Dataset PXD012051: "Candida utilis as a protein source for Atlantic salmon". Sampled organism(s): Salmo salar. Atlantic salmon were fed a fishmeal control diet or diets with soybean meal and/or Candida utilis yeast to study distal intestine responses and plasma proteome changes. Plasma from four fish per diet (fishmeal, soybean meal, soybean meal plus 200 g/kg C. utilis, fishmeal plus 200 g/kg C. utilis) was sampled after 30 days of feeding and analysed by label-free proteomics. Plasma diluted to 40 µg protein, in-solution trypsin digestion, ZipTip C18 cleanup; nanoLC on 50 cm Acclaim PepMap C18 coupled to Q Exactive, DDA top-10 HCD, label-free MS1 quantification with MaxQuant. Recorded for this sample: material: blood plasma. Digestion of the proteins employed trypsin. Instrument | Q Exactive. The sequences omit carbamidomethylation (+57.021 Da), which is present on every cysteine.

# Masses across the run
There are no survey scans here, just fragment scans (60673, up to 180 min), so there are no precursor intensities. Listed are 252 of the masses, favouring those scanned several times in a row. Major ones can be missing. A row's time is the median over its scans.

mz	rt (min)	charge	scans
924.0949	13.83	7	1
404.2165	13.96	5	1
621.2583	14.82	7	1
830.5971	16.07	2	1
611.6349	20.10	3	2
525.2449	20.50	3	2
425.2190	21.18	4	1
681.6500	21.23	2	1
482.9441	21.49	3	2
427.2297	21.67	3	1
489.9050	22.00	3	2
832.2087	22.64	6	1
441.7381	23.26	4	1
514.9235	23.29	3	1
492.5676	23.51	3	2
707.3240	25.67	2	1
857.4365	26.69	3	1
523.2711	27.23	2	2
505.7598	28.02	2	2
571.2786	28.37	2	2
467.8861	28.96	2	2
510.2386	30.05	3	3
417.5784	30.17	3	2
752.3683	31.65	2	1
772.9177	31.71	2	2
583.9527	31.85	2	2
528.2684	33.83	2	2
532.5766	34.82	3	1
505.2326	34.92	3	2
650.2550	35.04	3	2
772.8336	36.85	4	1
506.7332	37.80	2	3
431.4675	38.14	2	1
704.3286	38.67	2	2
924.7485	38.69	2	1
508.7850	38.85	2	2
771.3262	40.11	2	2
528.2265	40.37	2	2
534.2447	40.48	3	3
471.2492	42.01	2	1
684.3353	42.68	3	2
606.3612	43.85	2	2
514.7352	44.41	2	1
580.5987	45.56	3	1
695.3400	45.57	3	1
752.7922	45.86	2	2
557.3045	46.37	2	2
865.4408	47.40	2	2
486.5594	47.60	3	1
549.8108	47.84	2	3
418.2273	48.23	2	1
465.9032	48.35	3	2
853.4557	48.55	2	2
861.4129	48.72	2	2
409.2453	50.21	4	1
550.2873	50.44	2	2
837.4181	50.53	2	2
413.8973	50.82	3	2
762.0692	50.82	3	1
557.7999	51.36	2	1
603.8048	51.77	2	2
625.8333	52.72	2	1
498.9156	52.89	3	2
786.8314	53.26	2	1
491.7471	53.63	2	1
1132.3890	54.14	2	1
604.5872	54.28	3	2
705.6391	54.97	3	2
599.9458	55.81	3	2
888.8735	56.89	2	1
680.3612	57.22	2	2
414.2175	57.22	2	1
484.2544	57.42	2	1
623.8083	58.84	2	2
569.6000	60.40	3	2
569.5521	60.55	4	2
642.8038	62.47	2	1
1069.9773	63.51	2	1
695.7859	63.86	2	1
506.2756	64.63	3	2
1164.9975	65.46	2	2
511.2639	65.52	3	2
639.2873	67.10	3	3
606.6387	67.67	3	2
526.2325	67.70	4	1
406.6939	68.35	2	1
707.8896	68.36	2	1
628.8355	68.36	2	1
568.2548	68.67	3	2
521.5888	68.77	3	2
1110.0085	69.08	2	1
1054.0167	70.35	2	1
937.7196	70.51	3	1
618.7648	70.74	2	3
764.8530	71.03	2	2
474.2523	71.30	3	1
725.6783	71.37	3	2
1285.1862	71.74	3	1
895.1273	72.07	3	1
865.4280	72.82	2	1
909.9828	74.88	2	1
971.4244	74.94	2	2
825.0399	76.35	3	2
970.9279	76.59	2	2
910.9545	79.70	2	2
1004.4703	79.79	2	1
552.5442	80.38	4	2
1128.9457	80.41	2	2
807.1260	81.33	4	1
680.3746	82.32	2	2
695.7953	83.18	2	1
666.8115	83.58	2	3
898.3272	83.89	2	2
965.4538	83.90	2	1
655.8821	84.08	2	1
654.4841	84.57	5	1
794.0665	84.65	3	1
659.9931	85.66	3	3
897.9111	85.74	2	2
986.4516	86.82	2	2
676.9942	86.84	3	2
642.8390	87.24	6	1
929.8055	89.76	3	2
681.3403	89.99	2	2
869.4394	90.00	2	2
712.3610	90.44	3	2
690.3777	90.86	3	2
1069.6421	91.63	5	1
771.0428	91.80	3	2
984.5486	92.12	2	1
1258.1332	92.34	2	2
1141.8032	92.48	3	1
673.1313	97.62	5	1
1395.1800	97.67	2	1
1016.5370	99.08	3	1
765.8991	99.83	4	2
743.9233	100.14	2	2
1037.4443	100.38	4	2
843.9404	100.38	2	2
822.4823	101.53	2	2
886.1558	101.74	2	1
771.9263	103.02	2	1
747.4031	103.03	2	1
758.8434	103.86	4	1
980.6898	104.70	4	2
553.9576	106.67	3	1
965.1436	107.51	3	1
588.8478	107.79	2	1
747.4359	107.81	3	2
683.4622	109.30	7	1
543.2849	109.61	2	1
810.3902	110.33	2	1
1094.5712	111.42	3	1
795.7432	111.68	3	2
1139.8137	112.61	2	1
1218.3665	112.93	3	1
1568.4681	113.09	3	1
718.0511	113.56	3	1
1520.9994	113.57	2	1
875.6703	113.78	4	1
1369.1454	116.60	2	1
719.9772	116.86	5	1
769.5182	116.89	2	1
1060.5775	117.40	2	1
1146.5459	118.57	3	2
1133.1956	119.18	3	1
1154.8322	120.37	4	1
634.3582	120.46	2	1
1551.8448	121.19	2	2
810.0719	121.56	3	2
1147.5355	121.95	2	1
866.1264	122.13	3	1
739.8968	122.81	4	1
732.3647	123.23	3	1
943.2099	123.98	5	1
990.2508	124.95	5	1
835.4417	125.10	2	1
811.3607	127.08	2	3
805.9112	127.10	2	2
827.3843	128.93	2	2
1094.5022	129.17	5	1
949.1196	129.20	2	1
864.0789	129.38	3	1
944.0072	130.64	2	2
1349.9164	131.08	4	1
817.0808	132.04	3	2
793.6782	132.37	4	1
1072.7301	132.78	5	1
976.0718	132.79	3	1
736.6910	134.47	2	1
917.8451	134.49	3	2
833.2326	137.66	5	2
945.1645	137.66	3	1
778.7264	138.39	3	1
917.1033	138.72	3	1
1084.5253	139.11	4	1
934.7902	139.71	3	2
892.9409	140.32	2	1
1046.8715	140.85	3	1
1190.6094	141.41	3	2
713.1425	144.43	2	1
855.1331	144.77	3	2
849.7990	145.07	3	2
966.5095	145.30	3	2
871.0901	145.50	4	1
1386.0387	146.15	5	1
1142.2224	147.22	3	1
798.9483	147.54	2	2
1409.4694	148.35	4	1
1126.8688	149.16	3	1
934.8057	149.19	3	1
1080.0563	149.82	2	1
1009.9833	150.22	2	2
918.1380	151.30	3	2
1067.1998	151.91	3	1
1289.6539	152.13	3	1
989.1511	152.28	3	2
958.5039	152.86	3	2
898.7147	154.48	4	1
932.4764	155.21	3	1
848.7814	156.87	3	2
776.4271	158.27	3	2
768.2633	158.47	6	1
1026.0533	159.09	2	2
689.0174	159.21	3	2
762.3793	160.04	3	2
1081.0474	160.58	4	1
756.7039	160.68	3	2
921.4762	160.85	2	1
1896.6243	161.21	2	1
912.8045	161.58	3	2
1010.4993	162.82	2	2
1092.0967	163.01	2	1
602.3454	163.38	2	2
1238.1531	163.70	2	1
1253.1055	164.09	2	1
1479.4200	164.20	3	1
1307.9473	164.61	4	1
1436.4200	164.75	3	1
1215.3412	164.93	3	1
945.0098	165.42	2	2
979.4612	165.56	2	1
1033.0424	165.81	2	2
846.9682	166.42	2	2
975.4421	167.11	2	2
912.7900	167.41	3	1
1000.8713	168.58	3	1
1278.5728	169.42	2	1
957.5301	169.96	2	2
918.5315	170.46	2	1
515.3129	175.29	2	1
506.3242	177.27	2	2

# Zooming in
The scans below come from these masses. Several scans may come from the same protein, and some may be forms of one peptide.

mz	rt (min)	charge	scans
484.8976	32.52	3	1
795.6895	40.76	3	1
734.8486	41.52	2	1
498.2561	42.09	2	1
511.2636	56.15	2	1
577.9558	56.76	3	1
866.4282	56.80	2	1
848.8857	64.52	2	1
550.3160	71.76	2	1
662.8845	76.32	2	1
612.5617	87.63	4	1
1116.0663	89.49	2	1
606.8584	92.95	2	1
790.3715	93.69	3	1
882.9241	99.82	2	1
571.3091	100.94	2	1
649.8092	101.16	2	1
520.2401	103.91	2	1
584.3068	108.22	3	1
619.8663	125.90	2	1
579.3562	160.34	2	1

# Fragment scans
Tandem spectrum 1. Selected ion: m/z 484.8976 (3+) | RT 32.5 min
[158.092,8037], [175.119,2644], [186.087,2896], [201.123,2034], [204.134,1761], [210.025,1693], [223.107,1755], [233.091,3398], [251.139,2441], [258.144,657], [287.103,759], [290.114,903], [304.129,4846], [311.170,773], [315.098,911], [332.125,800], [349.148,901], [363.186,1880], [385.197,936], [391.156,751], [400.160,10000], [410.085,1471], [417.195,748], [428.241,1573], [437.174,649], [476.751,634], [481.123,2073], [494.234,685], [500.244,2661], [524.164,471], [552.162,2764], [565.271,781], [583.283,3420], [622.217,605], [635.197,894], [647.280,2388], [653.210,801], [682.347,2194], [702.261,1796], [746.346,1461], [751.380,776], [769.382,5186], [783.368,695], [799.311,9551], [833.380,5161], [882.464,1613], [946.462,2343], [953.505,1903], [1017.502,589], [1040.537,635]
Peak labels: 363.186 = y3, 500.244 = y4, 647.280 = y5, 746.346 = y6, 833.380 = y7, 417.195 = y7++, 946.462 = y8, 1017.502 = y9, 186.087 = b2, 349.148 = b3, 258.144 = y2-H2O, 583.283 = y5-CH4SO, 682.347 = y6-CH4SO, 769.382 = y7-CH4SO, 385.197 = y7-CH4SO++, 882.464 = y8-CH4SO, 953.505 = y9-CH4SO, 1040.537 = y10-CH4SO, 332.125 = b3-NH3, 158.092 = a2
Suggested sequence: NAYSALSVM(ox)HSEK, probability 0.99
From: a variant or close relative of Hemoglobin subunit beta (hbb, Q91473)

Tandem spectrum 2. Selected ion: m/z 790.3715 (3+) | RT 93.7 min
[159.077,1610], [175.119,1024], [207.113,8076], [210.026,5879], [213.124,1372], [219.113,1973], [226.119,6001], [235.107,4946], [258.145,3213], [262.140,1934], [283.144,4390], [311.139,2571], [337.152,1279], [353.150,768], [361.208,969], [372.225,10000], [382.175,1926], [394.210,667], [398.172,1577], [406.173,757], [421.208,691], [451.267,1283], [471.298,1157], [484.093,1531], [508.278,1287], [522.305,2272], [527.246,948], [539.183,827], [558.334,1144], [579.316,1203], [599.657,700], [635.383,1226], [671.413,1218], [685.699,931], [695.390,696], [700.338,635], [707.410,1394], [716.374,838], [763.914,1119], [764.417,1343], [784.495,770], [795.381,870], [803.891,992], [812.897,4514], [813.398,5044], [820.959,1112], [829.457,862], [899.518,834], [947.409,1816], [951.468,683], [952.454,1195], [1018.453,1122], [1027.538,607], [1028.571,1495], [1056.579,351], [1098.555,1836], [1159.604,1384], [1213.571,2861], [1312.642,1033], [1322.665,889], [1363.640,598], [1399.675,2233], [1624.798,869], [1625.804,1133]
Peak labels: 262.140 = y2, 361.208 = y3, 508.278 = y4, 579.316 = y5, 707.410 = y6, 951.468 = y8, 1098.555 = y9, 1213.571 = y10, 1312.642 = y11, 1399.675 = y12, 700.338 = y12++, 1624.798 = y14, 812.897 = y14++, 235.107 = b2, 398.172 = b3, 803.891 = y14-H2O++, 207.113 = a2, 382.175 = internal-YFA, 527.246 = internal-PQSVD, 813.398 = y14++ M+1, 1625.804 = y14 M+1
Suggested sequence: AYYFAEPQSVDFEDKAFVDK, probability 0.75

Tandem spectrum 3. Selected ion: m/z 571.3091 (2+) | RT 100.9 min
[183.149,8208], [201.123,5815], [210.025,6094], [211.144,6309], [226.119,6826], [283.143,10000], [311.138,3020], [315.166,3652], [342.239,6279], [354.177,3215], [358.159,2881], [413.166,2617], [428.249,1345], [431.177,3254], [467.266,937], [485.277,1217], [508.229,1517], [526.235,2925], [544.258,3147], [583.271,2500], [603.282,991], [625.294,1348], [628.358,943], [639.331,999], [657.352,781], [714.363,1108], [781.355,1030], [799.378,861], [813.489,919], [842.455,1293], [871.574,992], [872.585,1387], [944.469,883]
Peak labels: 428.249 = y4, 485.277 = y5, 201.123 = b2, 544.258 = b5, 657.352 = b6, 714.363 = b7, 639.331 = b6-H2O
Suggested sequence: ISVDEIGPQAL, probability 0.85
From: Hemoglobin subunit beta (hbb, Q91473) (or a close relative)

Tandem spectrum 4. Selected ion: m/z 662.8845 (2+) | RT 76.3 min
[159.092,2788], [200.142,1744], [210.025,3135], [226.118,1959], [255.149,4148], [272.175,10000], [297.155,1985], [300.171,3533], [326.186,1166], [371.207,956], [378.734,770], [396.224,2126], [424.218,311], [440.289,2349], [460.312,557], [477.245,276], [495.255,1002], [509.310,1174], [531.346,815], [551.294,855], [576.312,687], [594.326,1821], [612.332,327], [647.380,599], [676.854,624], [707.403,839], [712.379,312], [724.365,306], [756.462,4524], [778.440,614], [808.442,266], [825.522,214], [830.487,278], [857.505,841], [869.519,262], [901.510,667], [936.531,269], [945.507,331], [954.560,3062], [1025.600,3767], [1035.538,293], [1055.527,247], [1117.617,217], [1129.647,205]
Peak labels: 460.312 = y4, 531.346 = y5, 756.462 = y7, 378.734 = y7++, 857.505 = y8, 954.560 = y9, 1025.600 = y10, 300.171 = b2, 371.207 = b3, 551.294 = b5-H2O, 272.175 = a2, 226.118 = internal-PQ, 297.155 = internal-PQA, 396.224 = internal-PQAV, 424.218 = internal-PTPQ, 495.255 = internal-PTPQA, 509.310 = internal-PQAVI, 594.326 = internal-PTPQAV, 159.092 = Imm-W
Suggested sequence: WIAPTPQAVITK, probability 0.99
From: Major histocompatibility complex class I-related gene protein isoform X1 (LOC106588402, A0A1S3PYN4)

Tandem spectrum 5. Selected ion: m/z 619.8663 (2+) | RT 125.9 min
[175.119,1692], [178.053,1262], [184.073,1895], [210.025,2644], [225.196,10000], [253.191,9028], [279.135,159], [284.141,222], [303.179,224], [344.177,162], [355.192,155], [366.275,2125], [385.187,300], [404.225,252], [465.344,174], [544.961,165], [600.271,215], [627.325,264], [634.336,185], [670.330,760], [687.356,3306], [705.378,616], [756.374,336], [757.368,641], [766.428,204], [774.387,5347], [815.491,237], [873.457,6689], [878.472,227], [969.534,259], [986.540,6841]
Peak labels: 175.119 = y1, 303.179 = y2, 404.225 = y3, 687.356 = y5, 774.387 = y6, 873.457 = y7, 986.540 = y8, 253.191 = b2, 366.275 = b3, 465.344 = b4, 670.330 = y5-NH3, 756.374 = y6-H2O, 757.368 = y6-NH3, 225.196 = a2, 284.141 = internal-PW, 385.187 = internal-PWT
Suggested sequence: (+26)-LLIVSPWTQR, probability 0.85
From: Hemoglobin subunit beta (hbb, Q91473) (or a close relative)

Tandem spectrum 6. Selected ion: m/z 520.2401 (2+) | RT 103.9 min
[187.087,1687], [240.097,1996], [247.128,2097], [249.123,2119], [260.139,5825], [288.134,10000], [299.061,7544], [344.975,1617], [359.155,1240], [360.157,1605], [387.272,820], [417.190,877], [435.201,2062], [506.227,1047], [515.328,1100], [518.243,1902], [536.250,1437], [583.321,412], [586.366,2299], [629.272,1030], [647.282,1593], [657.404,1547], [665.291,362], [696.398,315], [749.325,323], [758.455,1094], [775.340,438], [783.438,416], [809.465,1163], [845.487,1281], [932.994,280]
Peak labels: 247.128 = y2, 288.134 = b2, 435.201 = b3, 536.250 = b4, 665.291 = b5, 417.190 = b3-H2O, 518.243 = b4-H2O, 647.282 = b5-H2O, 775.340 = b6-H2O, 260.139 = a2, 249.123 = internal-FT, 359.155 = internal-TEQ
Suggested sequence: TWFTEQLD, probability 0.98
From: Apolipoprotein C-I (apoc1, A0A1S3N6L4)

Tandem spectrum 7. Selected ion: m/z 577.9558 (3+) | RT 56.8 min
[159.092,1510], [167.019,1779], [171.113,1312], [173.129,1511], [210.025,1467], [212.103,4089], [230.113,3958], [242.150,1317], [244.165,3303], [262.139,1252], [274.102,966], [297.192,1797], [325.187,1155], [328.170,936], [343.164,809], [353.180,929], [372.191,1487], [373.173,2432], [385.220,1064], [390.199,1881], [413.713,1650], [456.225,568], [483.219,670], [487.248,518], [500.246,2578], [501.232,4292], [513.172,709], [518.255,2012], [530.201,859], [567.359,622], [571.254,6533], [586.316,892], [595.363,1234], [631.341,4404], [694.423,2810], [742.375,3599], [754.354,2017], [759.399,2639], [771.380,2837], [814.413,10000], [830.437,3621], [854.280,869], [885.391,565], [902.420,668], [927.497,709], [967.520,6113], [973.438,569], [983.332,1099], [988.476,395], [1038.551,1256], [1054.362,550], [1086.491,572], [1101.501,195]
Peak labels: 262.139 = y2, 390.199 = y3, 518.255 = y4, 631.341 = y5, 759.399 = y6, 830.437 = y7, 771.380 = b6, 902.420 = b7, 372.191 = y3-H2O, 373.173 = y3-NH3, 500.246 = y4-H2O, 501.232 = y4-NH3, 742.375 = y6-NH3, 754.354 = b6-NH3, 885.391 = b7-NH3, 530.201 = internal-WDNN, 159.092 = Imm-W
Suggested sequence: LKWDNNMAQIQQDK, probability 0.99
From: Major histocompatibility complex class I-related gene protein isoform X1 (LOC106588402, A0A1S3PYN4)

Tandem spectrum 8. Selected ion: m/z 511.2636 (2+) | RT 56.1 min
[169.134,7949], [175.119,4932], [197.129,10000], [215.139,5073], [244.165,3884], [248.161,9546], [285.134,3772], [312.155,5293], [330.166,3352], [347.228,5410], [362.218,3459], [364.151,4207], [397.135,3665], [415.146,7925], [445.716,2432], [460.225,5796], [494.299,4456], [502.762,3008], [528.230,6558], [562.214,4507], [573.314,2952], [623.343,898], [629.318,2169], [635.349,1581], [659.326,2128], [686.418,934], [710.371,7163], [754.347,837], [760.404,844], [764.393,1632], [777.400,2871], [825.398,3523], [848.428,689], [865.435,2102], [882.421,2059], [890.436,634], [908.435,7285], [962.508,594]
Peak labels: 248.161 = y2, 347.228 = y3, 494.299 = y4, 623.343 = y5, 710.371 = y6, 825.398 = y7, 882.421 = y8, 197.129 = b2, 312.155 = b3, 528.230 = b5, 169.134 = a2, 364.151 = internal-SEF
Suggested sequence: (+26)-IGDSEFVTK, probability 0.85
From: Apolipoprotein C-I (apoc1, A0A1S3N6L4)

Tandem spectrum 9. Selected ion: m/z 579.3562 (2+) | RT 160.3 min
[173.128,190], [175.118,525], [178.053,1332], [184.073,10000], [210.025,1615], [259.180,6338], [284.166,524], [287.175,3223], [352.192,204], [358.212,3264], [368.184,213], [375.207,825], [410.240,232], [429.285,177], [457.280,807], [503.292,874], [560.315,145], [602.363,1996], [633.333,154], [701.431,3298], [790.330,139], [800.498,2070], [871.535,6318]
Peak labels: 175.118 = y1, 503.292 = y5, 602.363 = y6, 701.431 = y7, 800.498 = y8, 871.535 = y9, 287.175 = b2, 358.212 = b3, 457.280 = b4, 259.180 = a2, 429.285 = a4
Suggested sequence: (+26)-FLAVVVSALGR, probability 0.85
From: Hemoglobin subunit beta (hbb, Q91473) (or a close relative)

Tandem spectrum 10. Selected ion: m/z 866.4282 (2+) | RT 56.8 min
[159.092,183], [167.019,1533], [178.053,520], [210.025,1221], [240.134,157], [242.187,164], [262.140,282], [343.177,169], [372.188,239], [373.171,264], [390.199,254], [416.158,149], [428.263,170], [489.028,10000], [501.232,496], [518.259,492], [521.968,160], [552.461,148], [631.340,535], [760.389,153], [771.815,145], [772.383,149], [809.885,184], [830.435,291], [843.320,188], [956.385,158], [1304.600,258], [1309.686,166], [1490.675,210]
Same neutral mass as scan 7, at another charge and at about the same time. Shared peaks include that scan's y2, y3, y4, y5 and y7.
Peak labels: 262.140 = y2, 390.199 = y3, 518.259 = y4, 631.340 = y5, 830.435 = y7, 1304.600 = y11, 1490.675 = y12, 809.885 = y13++, 242.187 = b2, 428.263 = b3, 372.188 = y3-H2O, 373.171 = y3-NH3, 501.232 = y4-NH3, 416.158 = internal-WDN, 159.092 = Imm-W
Suggested sequence: LKWDNNMAQIQQDK, probability 0.99
From: Major histocompatibility complex class I-related gene protein isoform X1 (LOC106588402, A0A1S3PYN4)

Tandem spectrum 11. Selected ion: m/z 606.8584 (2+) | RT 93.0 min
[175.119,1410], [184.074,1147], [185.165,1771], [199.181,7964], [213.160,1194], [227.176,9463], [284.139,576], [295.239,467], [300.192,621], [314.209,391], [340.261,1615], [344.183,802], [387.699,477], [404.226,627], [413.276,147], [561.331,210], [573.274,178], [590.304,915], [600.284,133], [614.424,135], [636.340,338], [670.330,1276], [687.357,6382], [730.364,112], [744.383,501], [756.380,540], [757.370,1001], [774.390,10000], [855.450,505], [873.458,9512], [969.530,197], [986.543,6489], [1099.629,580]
Relative to scan 5, the neutral mass is about 26.02 Da lighter. Shared peaks include scan 5's y1, y3, y5, y6, y7 and y8. Shifted by that mass: that scan's b2 to 227.176, b3 to 340.261.
Peak labels: 175.119 = y1, 404.226 = y3, 590.304 = y4, 687.357 = y5, 344.183 = y5++, 774.390 = y6, 387.699 = y6++, 873.458 = y7, 986.543 = y8, 1099.629 = y9, 227.176 = b2, 340.261 = b3, 573.274 = y4-NH3, 670.330 = y5-NH3, 756.380 = y6-H2O, 757.370 = y6-NH3, 855.450 = y7-H2O, 199.181 = a2, 185.165 = internal-IV-CO, 213.160 = internal-IV, 284.139 = internal-PW, 300.192 = internal-IVS, 413.276 = internal-LIVS
Suggested sequence: LLIVSPWTQR, probability 0.99
From: Hemoglobin subunit beta (hbb, Q91473) (or a close relative)

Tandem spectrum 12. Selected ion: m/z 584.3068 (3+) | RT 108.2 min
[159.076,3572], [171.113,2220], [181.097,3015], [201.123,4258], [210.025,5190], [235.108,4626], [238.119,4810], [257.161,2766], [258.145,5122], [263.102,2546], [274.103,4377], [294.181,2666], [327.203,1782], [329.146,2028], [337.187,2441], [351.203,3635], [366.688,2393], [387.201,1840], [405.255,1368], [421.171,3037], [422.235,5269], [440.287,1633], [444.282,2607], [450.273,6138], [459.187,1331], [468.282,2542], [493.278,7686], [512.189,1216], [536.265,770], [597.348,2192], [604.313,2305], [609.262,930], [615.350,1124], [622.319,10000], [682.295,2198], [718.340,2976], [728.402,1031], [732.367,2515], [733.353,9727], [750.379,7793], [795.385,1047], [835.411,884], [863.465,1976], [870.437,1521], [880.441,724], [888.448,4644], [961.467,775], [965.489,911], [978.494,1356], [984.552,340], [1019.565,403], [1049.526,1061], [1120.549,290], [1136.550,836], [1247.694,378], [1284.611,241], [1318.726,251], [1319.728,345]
Peak labels: 493.278 = y4, 622.319 = y5, 750.379 = y6, 863.465 = y7, 978.494 = y8, 1049.526 = y9, 1136.550 = y10, 171.113 = b2, 468.282 = b5, 615.350 = b6, 888.448 = b9, 257.161 = y2-H2O, 258.145 = y2-NH3, 604.313 = y5-H2O, 732.367 = y6-H2O, 733.353 = y6-NH3, 366.688 = y6-H2O++, 961.467 = y8-NH3, 351.203 = b4-H2O, 450.273 = b5-H2O, 870.437 = b9-H2O, 440.287 = a5, 159.076 = internal-SA, 201.123 = internal-TV, 235.108 = internal-FS, 274.103 = internal-SAD, 329.146 = internal-QEA, 421.171 = internal-FSAD
Suggested sequence: LGPTVFSADIQEAFQK, probability 0.99
From: Hemoglobin subunit beta (hbb, Q91473) (or a close relative)

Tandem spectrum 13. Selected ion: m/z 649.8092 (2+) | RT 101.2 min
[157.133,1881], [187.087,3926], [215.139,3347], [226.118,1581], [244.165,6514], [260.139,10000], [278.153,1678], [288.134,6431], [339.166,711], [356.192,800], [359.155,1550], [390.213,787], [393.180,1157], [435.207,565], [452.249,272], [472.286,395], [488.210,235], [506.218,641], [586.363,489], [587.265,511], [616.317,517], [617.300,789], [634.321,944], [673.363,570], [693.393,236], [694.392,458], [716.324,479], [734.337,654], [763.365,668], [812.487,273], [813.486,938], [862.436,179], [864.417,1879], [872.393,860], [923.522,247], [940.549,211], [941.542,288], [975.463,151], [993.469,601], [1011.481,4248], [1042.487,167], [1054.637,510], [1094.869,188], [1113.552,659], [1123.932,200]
Peak labels: 278.153 = y2, 393.180 = y3, 634.321 = y5, 763.365 = y6, 864.417 = y7, 1011.481 = y8, 288.134 = b2, 435.207 = b3, 616.317 = y5-H2O, 617.300 = y5-NH3, 993.469 = y8-H2O, 260.139 = a2, 359.155 = internal-TEQ
Suggested sequence: TWFTEQLDKM, probability 0.99
From: Apolipoprotein C-I (apoc1, A0A1S3N6L4)

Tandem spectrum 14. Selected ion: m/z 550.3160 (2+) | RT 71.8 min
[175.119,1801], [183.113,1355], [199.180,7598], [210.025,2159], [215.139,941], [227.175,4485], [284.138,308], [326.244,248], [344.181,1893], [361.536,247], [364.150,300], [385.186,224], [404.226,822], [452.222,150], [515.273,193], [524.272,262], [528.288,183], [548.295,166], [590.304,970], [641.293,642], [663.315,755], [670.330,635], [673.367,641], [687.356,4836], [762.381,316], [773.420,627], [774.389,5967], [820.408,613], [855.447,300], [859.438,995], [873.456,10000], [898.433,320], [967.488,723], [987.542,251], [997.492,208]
Against scan 11, this peptide measures about 113.08 Da lighter. Recurring here: scan 11's b2, y1, y3, y4, y5, y5++, y6 and y7.
Peak labels: 175.119 = y1, 404.226 = y3, 590.304 = y4, 687.356 = y5, 344.181 = y5++, 774.389 = y6, 873.456 = y7, 227.175 = b2, 326.244 = b3, 670.330 = y5-NH3, 855.447 = y7-H2O, 199.180 = a2, 284.138 = internal-PW, 385.186 = internal-PWT
Suggested sequence: LIVSPWTQR, probability 0.99
From: Hemoglobin subunit beta (hbb, Q91473) (or a close relative)

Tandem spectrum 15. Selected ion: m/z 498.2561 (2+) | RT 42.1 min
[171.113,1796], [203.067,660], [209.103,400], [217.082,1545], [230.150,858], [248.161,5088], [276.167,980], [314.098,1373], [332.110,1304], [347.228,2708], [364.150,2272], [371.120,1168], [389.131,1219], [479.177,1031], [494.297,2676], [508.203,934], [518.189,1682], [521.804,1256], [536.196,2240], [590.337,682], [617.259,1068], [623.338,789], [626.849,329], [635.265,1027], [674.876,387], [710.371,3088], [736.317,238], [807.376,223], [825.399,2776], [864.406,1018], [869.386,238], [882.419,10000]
Compared with scan 8, the neutral mass is about 26.01 Da lighter. Recurring here: scan 8's y2, y3, y4, y5, y6, y7 and y8. Moved by the same mass: that scan's b2 to 171.113.
Peak labels: 248.161 = y2, 347.228 = y3, 494.297 = y4, 623.338 = y5, 710.371 = y6, 825.399 = y7, 882.419 = y8, 171.113 = b2, 230.150 = y2-H2O, 864.406 = y8-H2O, 203.067 = internal-DS, 217.082 = internal-SE, 314.098 = internal-DSE-H2O, 332.110 = internal-DSE, 364.150 = internal-SEF, 389.131 = internal-GDSE, 479.177 = internal-DSEF
Suggested sequence: IGDSEFVTK, probability 0.99
From: Apolipoprotein C-I (apoc1, A0A1S3N6L4)

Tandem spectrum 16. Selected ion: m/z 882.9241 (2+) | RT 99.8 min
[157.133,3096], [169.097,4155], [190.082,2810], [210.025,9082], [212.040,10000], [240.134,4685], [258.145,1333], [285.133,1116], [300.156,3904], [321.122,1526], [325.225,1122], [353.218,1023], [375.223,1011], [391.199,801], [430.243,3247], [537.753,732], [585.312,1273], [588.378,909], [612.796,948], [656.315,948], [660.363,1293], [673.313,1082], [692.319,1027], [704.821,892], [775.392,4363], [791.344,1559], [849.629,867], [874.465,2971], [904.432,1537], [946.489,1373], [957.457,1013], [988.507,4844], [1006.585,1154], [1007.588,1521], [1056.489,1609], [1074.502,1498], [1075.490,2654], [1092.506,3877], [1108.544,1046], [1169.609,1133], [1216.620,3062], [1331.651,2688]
Peak labels: 190.082 = y2, 321.122 = y3, 285.133 = b2, 791.344 = b7, 904.432 = b8, 1092.506 = b10, 1074.502 = b10-H2O, 1075.490 = b10-NH3, 537.753 = b10-H2O++, 240.134 = internal-PAA, 353.218 = internal-PAAI
Suggested sequence: HFSTFGNLSTPAAIMGN, probability 0.90
From: Hemoglobin subunit beta (hbb, Q91473) (or a close relative)

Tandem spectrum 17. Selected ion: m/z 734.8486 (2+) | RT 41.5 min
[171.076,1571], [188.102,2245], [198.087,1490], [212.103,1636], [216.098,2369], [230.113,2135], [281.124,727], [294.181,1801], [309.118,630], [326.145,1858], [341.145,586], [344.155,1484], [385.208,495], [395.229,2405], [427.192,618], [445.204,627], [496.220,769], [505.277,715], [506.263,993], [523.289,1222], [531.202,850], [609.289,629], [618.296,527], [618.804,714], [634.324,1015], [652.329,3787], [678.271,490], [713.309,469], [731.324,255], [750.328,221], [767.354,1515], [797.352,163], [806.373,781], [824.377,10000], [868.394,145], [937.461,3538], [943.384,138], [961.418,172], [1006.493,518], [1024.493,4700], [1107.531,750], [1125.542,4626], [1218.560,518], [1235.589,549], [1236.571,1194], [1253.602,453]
Peak labels: 294.181 = y2, 395.229 = y3, 523.289 = y4, 652.329 = y5, 767.354 = y6, 824.377 = y7, 937.461 = y8, 1024.493 = y9, 1125.542 = y10, 1253.602 = y11, 216.098 = b2, 344.155 = b3, 445.204 = b4, 505.277 = y4-H2O, 506.263 = y4-NH3, 634.324 = y5-H2O, 750.328 = y6-NH3, 806.373 = y7-H2O, 1107.531 = y10-H2O, 1235.589 = y11-H2O, 1236.571 = y11-NH3, 618.296 = y11-H2O++, 198.087 = b2-H2O, 326.145 = b3-H2O, 427.192 = b4-H2O, 188.102 = a2, 212.103 = internal-TQ-H2O, 230.113 = internal-TQ
Suggested sequence: NTQTSIGDEQTFK, probability 0.99
From: Major histocompatibility complex class I-related gene protein isoform X1 (LOC106588402, A0A1S3PYN4)

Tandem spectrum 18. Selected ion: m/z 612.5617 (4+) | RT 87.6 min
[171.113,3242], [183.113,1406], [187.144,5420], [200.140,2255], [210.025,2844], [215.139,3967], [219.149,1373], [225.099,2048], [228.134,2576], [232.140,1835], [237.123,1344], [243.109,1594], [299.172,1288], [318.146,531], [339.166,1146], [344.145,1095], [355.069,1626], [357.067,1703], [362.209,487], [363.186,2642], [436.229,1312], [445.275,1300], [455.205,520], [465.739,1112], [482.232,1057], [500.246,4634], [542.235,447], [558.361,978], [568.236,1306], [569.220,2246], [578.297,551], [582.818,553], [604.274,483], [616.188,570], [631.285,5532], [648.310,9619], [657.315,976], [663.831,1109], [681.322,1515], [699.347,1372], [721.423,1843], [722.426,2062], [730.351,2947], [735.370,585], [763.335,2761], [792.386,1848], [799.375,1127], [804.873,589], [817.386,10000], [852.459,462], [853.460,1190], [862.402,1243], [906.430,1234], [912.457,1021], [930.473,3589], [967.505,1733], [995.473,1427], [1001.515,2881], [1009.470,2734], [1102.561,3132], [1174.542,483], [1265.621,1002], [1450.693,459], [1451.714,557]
Peak labels: 363.186 = y3, 500.246 = y4, 631.285 = y5, 730.351 = y6, 817.386 = y7, 930.473 = y8, 465.739 = y8++, 1001.515 = y9, 1102.561 = y10, 1265.621 = y11, 1450.693 = y13, 171.113 = b2, 299.172 = b3, 482.232 = y4-H2O, 799.375 = y7-H2O, 912.457 = y8-H2O, 318.146 = internal-SVM, 344.145 = internal-LDD, 455.205 = internal-SVMH
Suggested sequence: AVQNLDDIKNAYTALSVMHSEK, probability 0.99
From: Hemoglobin subunit beta (hbb, Q91473) (or a close relative)

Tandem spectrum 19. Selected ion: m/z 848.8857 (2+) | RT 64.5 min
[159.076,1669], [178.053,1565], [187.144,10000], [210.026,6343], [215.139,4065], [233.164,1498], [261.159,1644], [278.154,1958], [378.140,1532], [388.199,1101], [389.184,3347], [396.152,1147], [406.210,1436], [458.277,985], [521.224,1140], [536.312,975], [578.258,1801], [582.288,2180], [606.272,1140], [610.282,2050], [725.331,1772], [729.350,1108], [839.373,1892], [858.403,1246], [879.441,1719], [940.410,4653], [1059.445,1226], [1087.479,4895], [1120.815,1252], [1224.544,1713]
Peak labels: 278.154 = y2, 406.210 = y3, 578.258 = y5, 725.331 = y6, 839.373 = y7, 940.410 = y8, 1087.479 = y9, 1224.544 = y10, 215.139 = b2, 610.282 = b5, 858.403 = b7, 388.199 = y3-H2O, 389.184 = y3-NH3, 187.144 = a2, 582.288 = a5, 378.140 = internal-EEH-H2O, 396.152 = internal-EEH
Suggested sequence: TIEEHFTNFGN(deam)QMK, probability 0.98
From: Apolipoprotein C-I (apoc1, A0A1S3N6L4)

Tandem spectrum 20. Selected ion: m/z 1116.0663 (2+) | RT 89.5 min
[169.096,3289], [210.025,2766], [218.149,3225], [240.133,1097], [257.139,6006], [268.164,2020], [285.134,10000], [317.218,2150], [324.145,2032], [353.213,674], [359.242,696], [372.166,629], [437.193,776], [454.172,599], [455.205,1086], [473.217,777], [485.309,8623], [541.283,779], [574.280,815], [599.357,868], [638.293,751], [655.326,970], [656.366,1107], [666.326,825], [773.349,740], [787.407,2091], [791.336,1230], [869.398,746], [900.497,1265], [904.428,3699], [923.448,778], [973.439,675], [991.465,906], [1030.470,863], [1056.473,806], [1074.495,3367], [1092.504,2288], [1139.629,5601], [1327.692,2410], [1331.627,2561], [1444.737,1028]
Against scan 16, this peptide measures about 466.28 Da heavier. Shared peaks include scan 16's b2, b7, b8 and b10. Shifted by that mass: that scan's y2 to 656.366 (y7 here), y3 to 787.407 (y8 here).
Peak labels: 218.149 = y2, 317.218 = y3, 485.309 = y5, 599.357 = y6, 656.366 = y7, 787.407 = y8, 900.497 = y9, 1139.629 = y12, 1327.692 = y14, 285.134 = b2, 372.166 = b3, 473.217 = b4, 791.336 = b7, 904.428 = b8, 991.465 = b9, 1092.504 = b10, 1331.627 = b13, 666.326 = b13++, 1444.737 = b14, 455.205 = b4-H2O, 773.349 = b7-H2O, 973.439 = b9-H2O, 1074.495 = b10-H2O, 257.139 = a2, 169.096 = internal-PA, 240.133 = internal-PAA, 268.164 = internal-PAV, 541.283 = internal-PAAIMG
Suggested sequence: HFSTFGNLSTPAAIMGNPAVAK, probability 0.99
From: Hemoglobin subunit beta (hbb, Q91473) (or a close relative)

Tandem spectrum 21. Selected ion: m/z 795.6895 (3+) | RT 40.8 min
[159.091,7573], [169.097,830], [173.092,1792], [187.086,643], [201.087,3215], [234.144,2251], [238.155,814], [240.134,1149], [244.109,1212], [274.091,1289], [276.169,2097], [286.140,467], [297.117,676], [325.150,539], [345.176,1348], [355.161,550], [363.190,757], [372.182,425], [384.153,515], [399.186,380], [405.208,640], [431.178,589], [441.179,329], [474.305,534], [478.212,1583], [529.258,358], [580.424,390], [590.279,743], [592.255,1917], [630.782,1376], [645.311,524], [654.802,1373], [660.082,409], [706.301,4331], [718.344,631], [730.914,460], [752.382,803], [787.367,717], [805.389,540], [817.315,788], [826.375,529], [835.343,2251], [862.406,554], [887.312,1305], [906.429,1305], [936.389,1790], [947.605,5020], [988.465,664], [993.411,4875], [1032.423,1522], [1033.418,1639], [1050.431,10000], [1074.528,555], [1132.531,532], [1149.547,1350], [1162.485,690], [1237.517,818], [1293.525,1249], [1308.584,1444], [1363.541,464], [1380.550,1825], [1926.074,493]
Peak labels: 234.144 = y2, 363.190 = y3, 478.212 = y4, 592.255 = y5, 706.301 = y6, 835.343 = y7, 936.389 = y8, 993.411 = y9, 1050.431 = y10, 1293.525 = y12, 1380.550 = y13, 276.169 = b2, 405.208 = b3, 718.344 = b6, 805.389 = b7, 906.429 = b8, 1149.547 = b11, 345.176 = y3-H2O, 173.092 = y3-H2O++, 1032.423 = y10-H2O, 1033.418 = y10-NH3, 1363.541 = y13-NH3, 787.367 = b7-H2O, 988.465 = b9-NH3, 1074.528 = b10-H2O, 1132.531 = b11-NH3, 244.109 = internal-GW, 159.091 = Imm-W
Suggested sequence: FKEGQQSTVSGWGGTENNDESK, probability 0.75

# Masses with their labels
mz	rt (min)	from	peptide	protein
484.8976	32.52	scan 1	NAYSALSVM(ox)HSEK	a variant or close relative of hbb
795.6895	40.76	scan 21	FKEGQQSTVSGWGGTENNDESK (uncertain)	-
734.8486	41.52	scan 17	NTQTSIGDEQTFK	Major histocompatibility complex class I-related gene protein isoform X1 (A0A1S3PYN4)
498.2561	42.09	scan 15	IGDSEFVTK	apoc1
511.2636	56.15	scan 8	(+26)-IGDSEFVTK	apoc1
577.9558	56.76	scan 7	LKWDNNMAQIQQDK	Major histocompatibility complex class I-related gene protein isoform X1 (A0A1S3PYN4)
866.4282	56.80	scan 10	LKWDNNMAQIQQDK	Major histocompatibility complex class I-related gene protein isoform X1 (A0A1S3PYN4)
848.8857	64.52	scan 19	TIEEHFTNFGN(deam)QMK	apoc1
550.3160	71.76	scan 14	LIVSPWTQR	hbb (or a close relative)
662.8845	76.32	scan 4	WIAPTPQAVITK	Major histocompatibility complex class I-related gene protein isoform X1 (A0A1S3PYN4)
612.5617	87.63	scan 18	AVQNLDDIKNAYTALSVMHSEK	hbb (or a close relative)
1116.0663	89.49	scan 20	HFSTFGNLSTPAAIMGNPAVAK	hbb (or a close relative)
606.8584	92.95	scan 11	LLIVSPWTQR	hbb (or a close relative)
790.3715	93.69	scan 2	AYYFAEPQSVDFEDKAFVDK (uncertain)	-
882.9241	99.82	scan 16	HFSTFGNLSTPAAIMGN	hbb (or a close relative)
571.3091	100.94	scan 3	ISVDEIGPQAL	hbb (or a close relative)
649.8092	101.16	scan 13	TWFTEQLDKM	apoc1
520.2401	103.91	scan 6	TWFTEQLD	apoc1
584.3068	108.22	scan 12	LGPTVFSADIQEAFQK	hbb (or a close relative)
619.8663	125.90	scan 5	(+26)-LLIVSPWTQR	hbb (or a close relative)
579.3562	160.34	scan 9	(+26)-FLAVVVSALGR	hbb (or a close relative)

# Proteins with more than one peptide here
- Scans 1, 3, 5, 9, 11, 12, 14, 16, 18 and 20: 9 peptides of Hemoglobin subunit beta (hbb, Q91473) or of its close relatives.
- Scans 4, 7, 10 and 17: 3 peptides of Major histocompatibility complex class I-related gene protein isoform X1 (LOC106588402, A0A1S3PYN4). These scans cover residues 79-91 and 148-173 of its 325 residues.
- Scans 6, 8, 13, 15 and 19: 4 peptides of Apolipoprotein C-I (apoc1, A0A1S3N6L4). These scans cover residues 26-39, 56-64 and 67-76 of its 87 residues.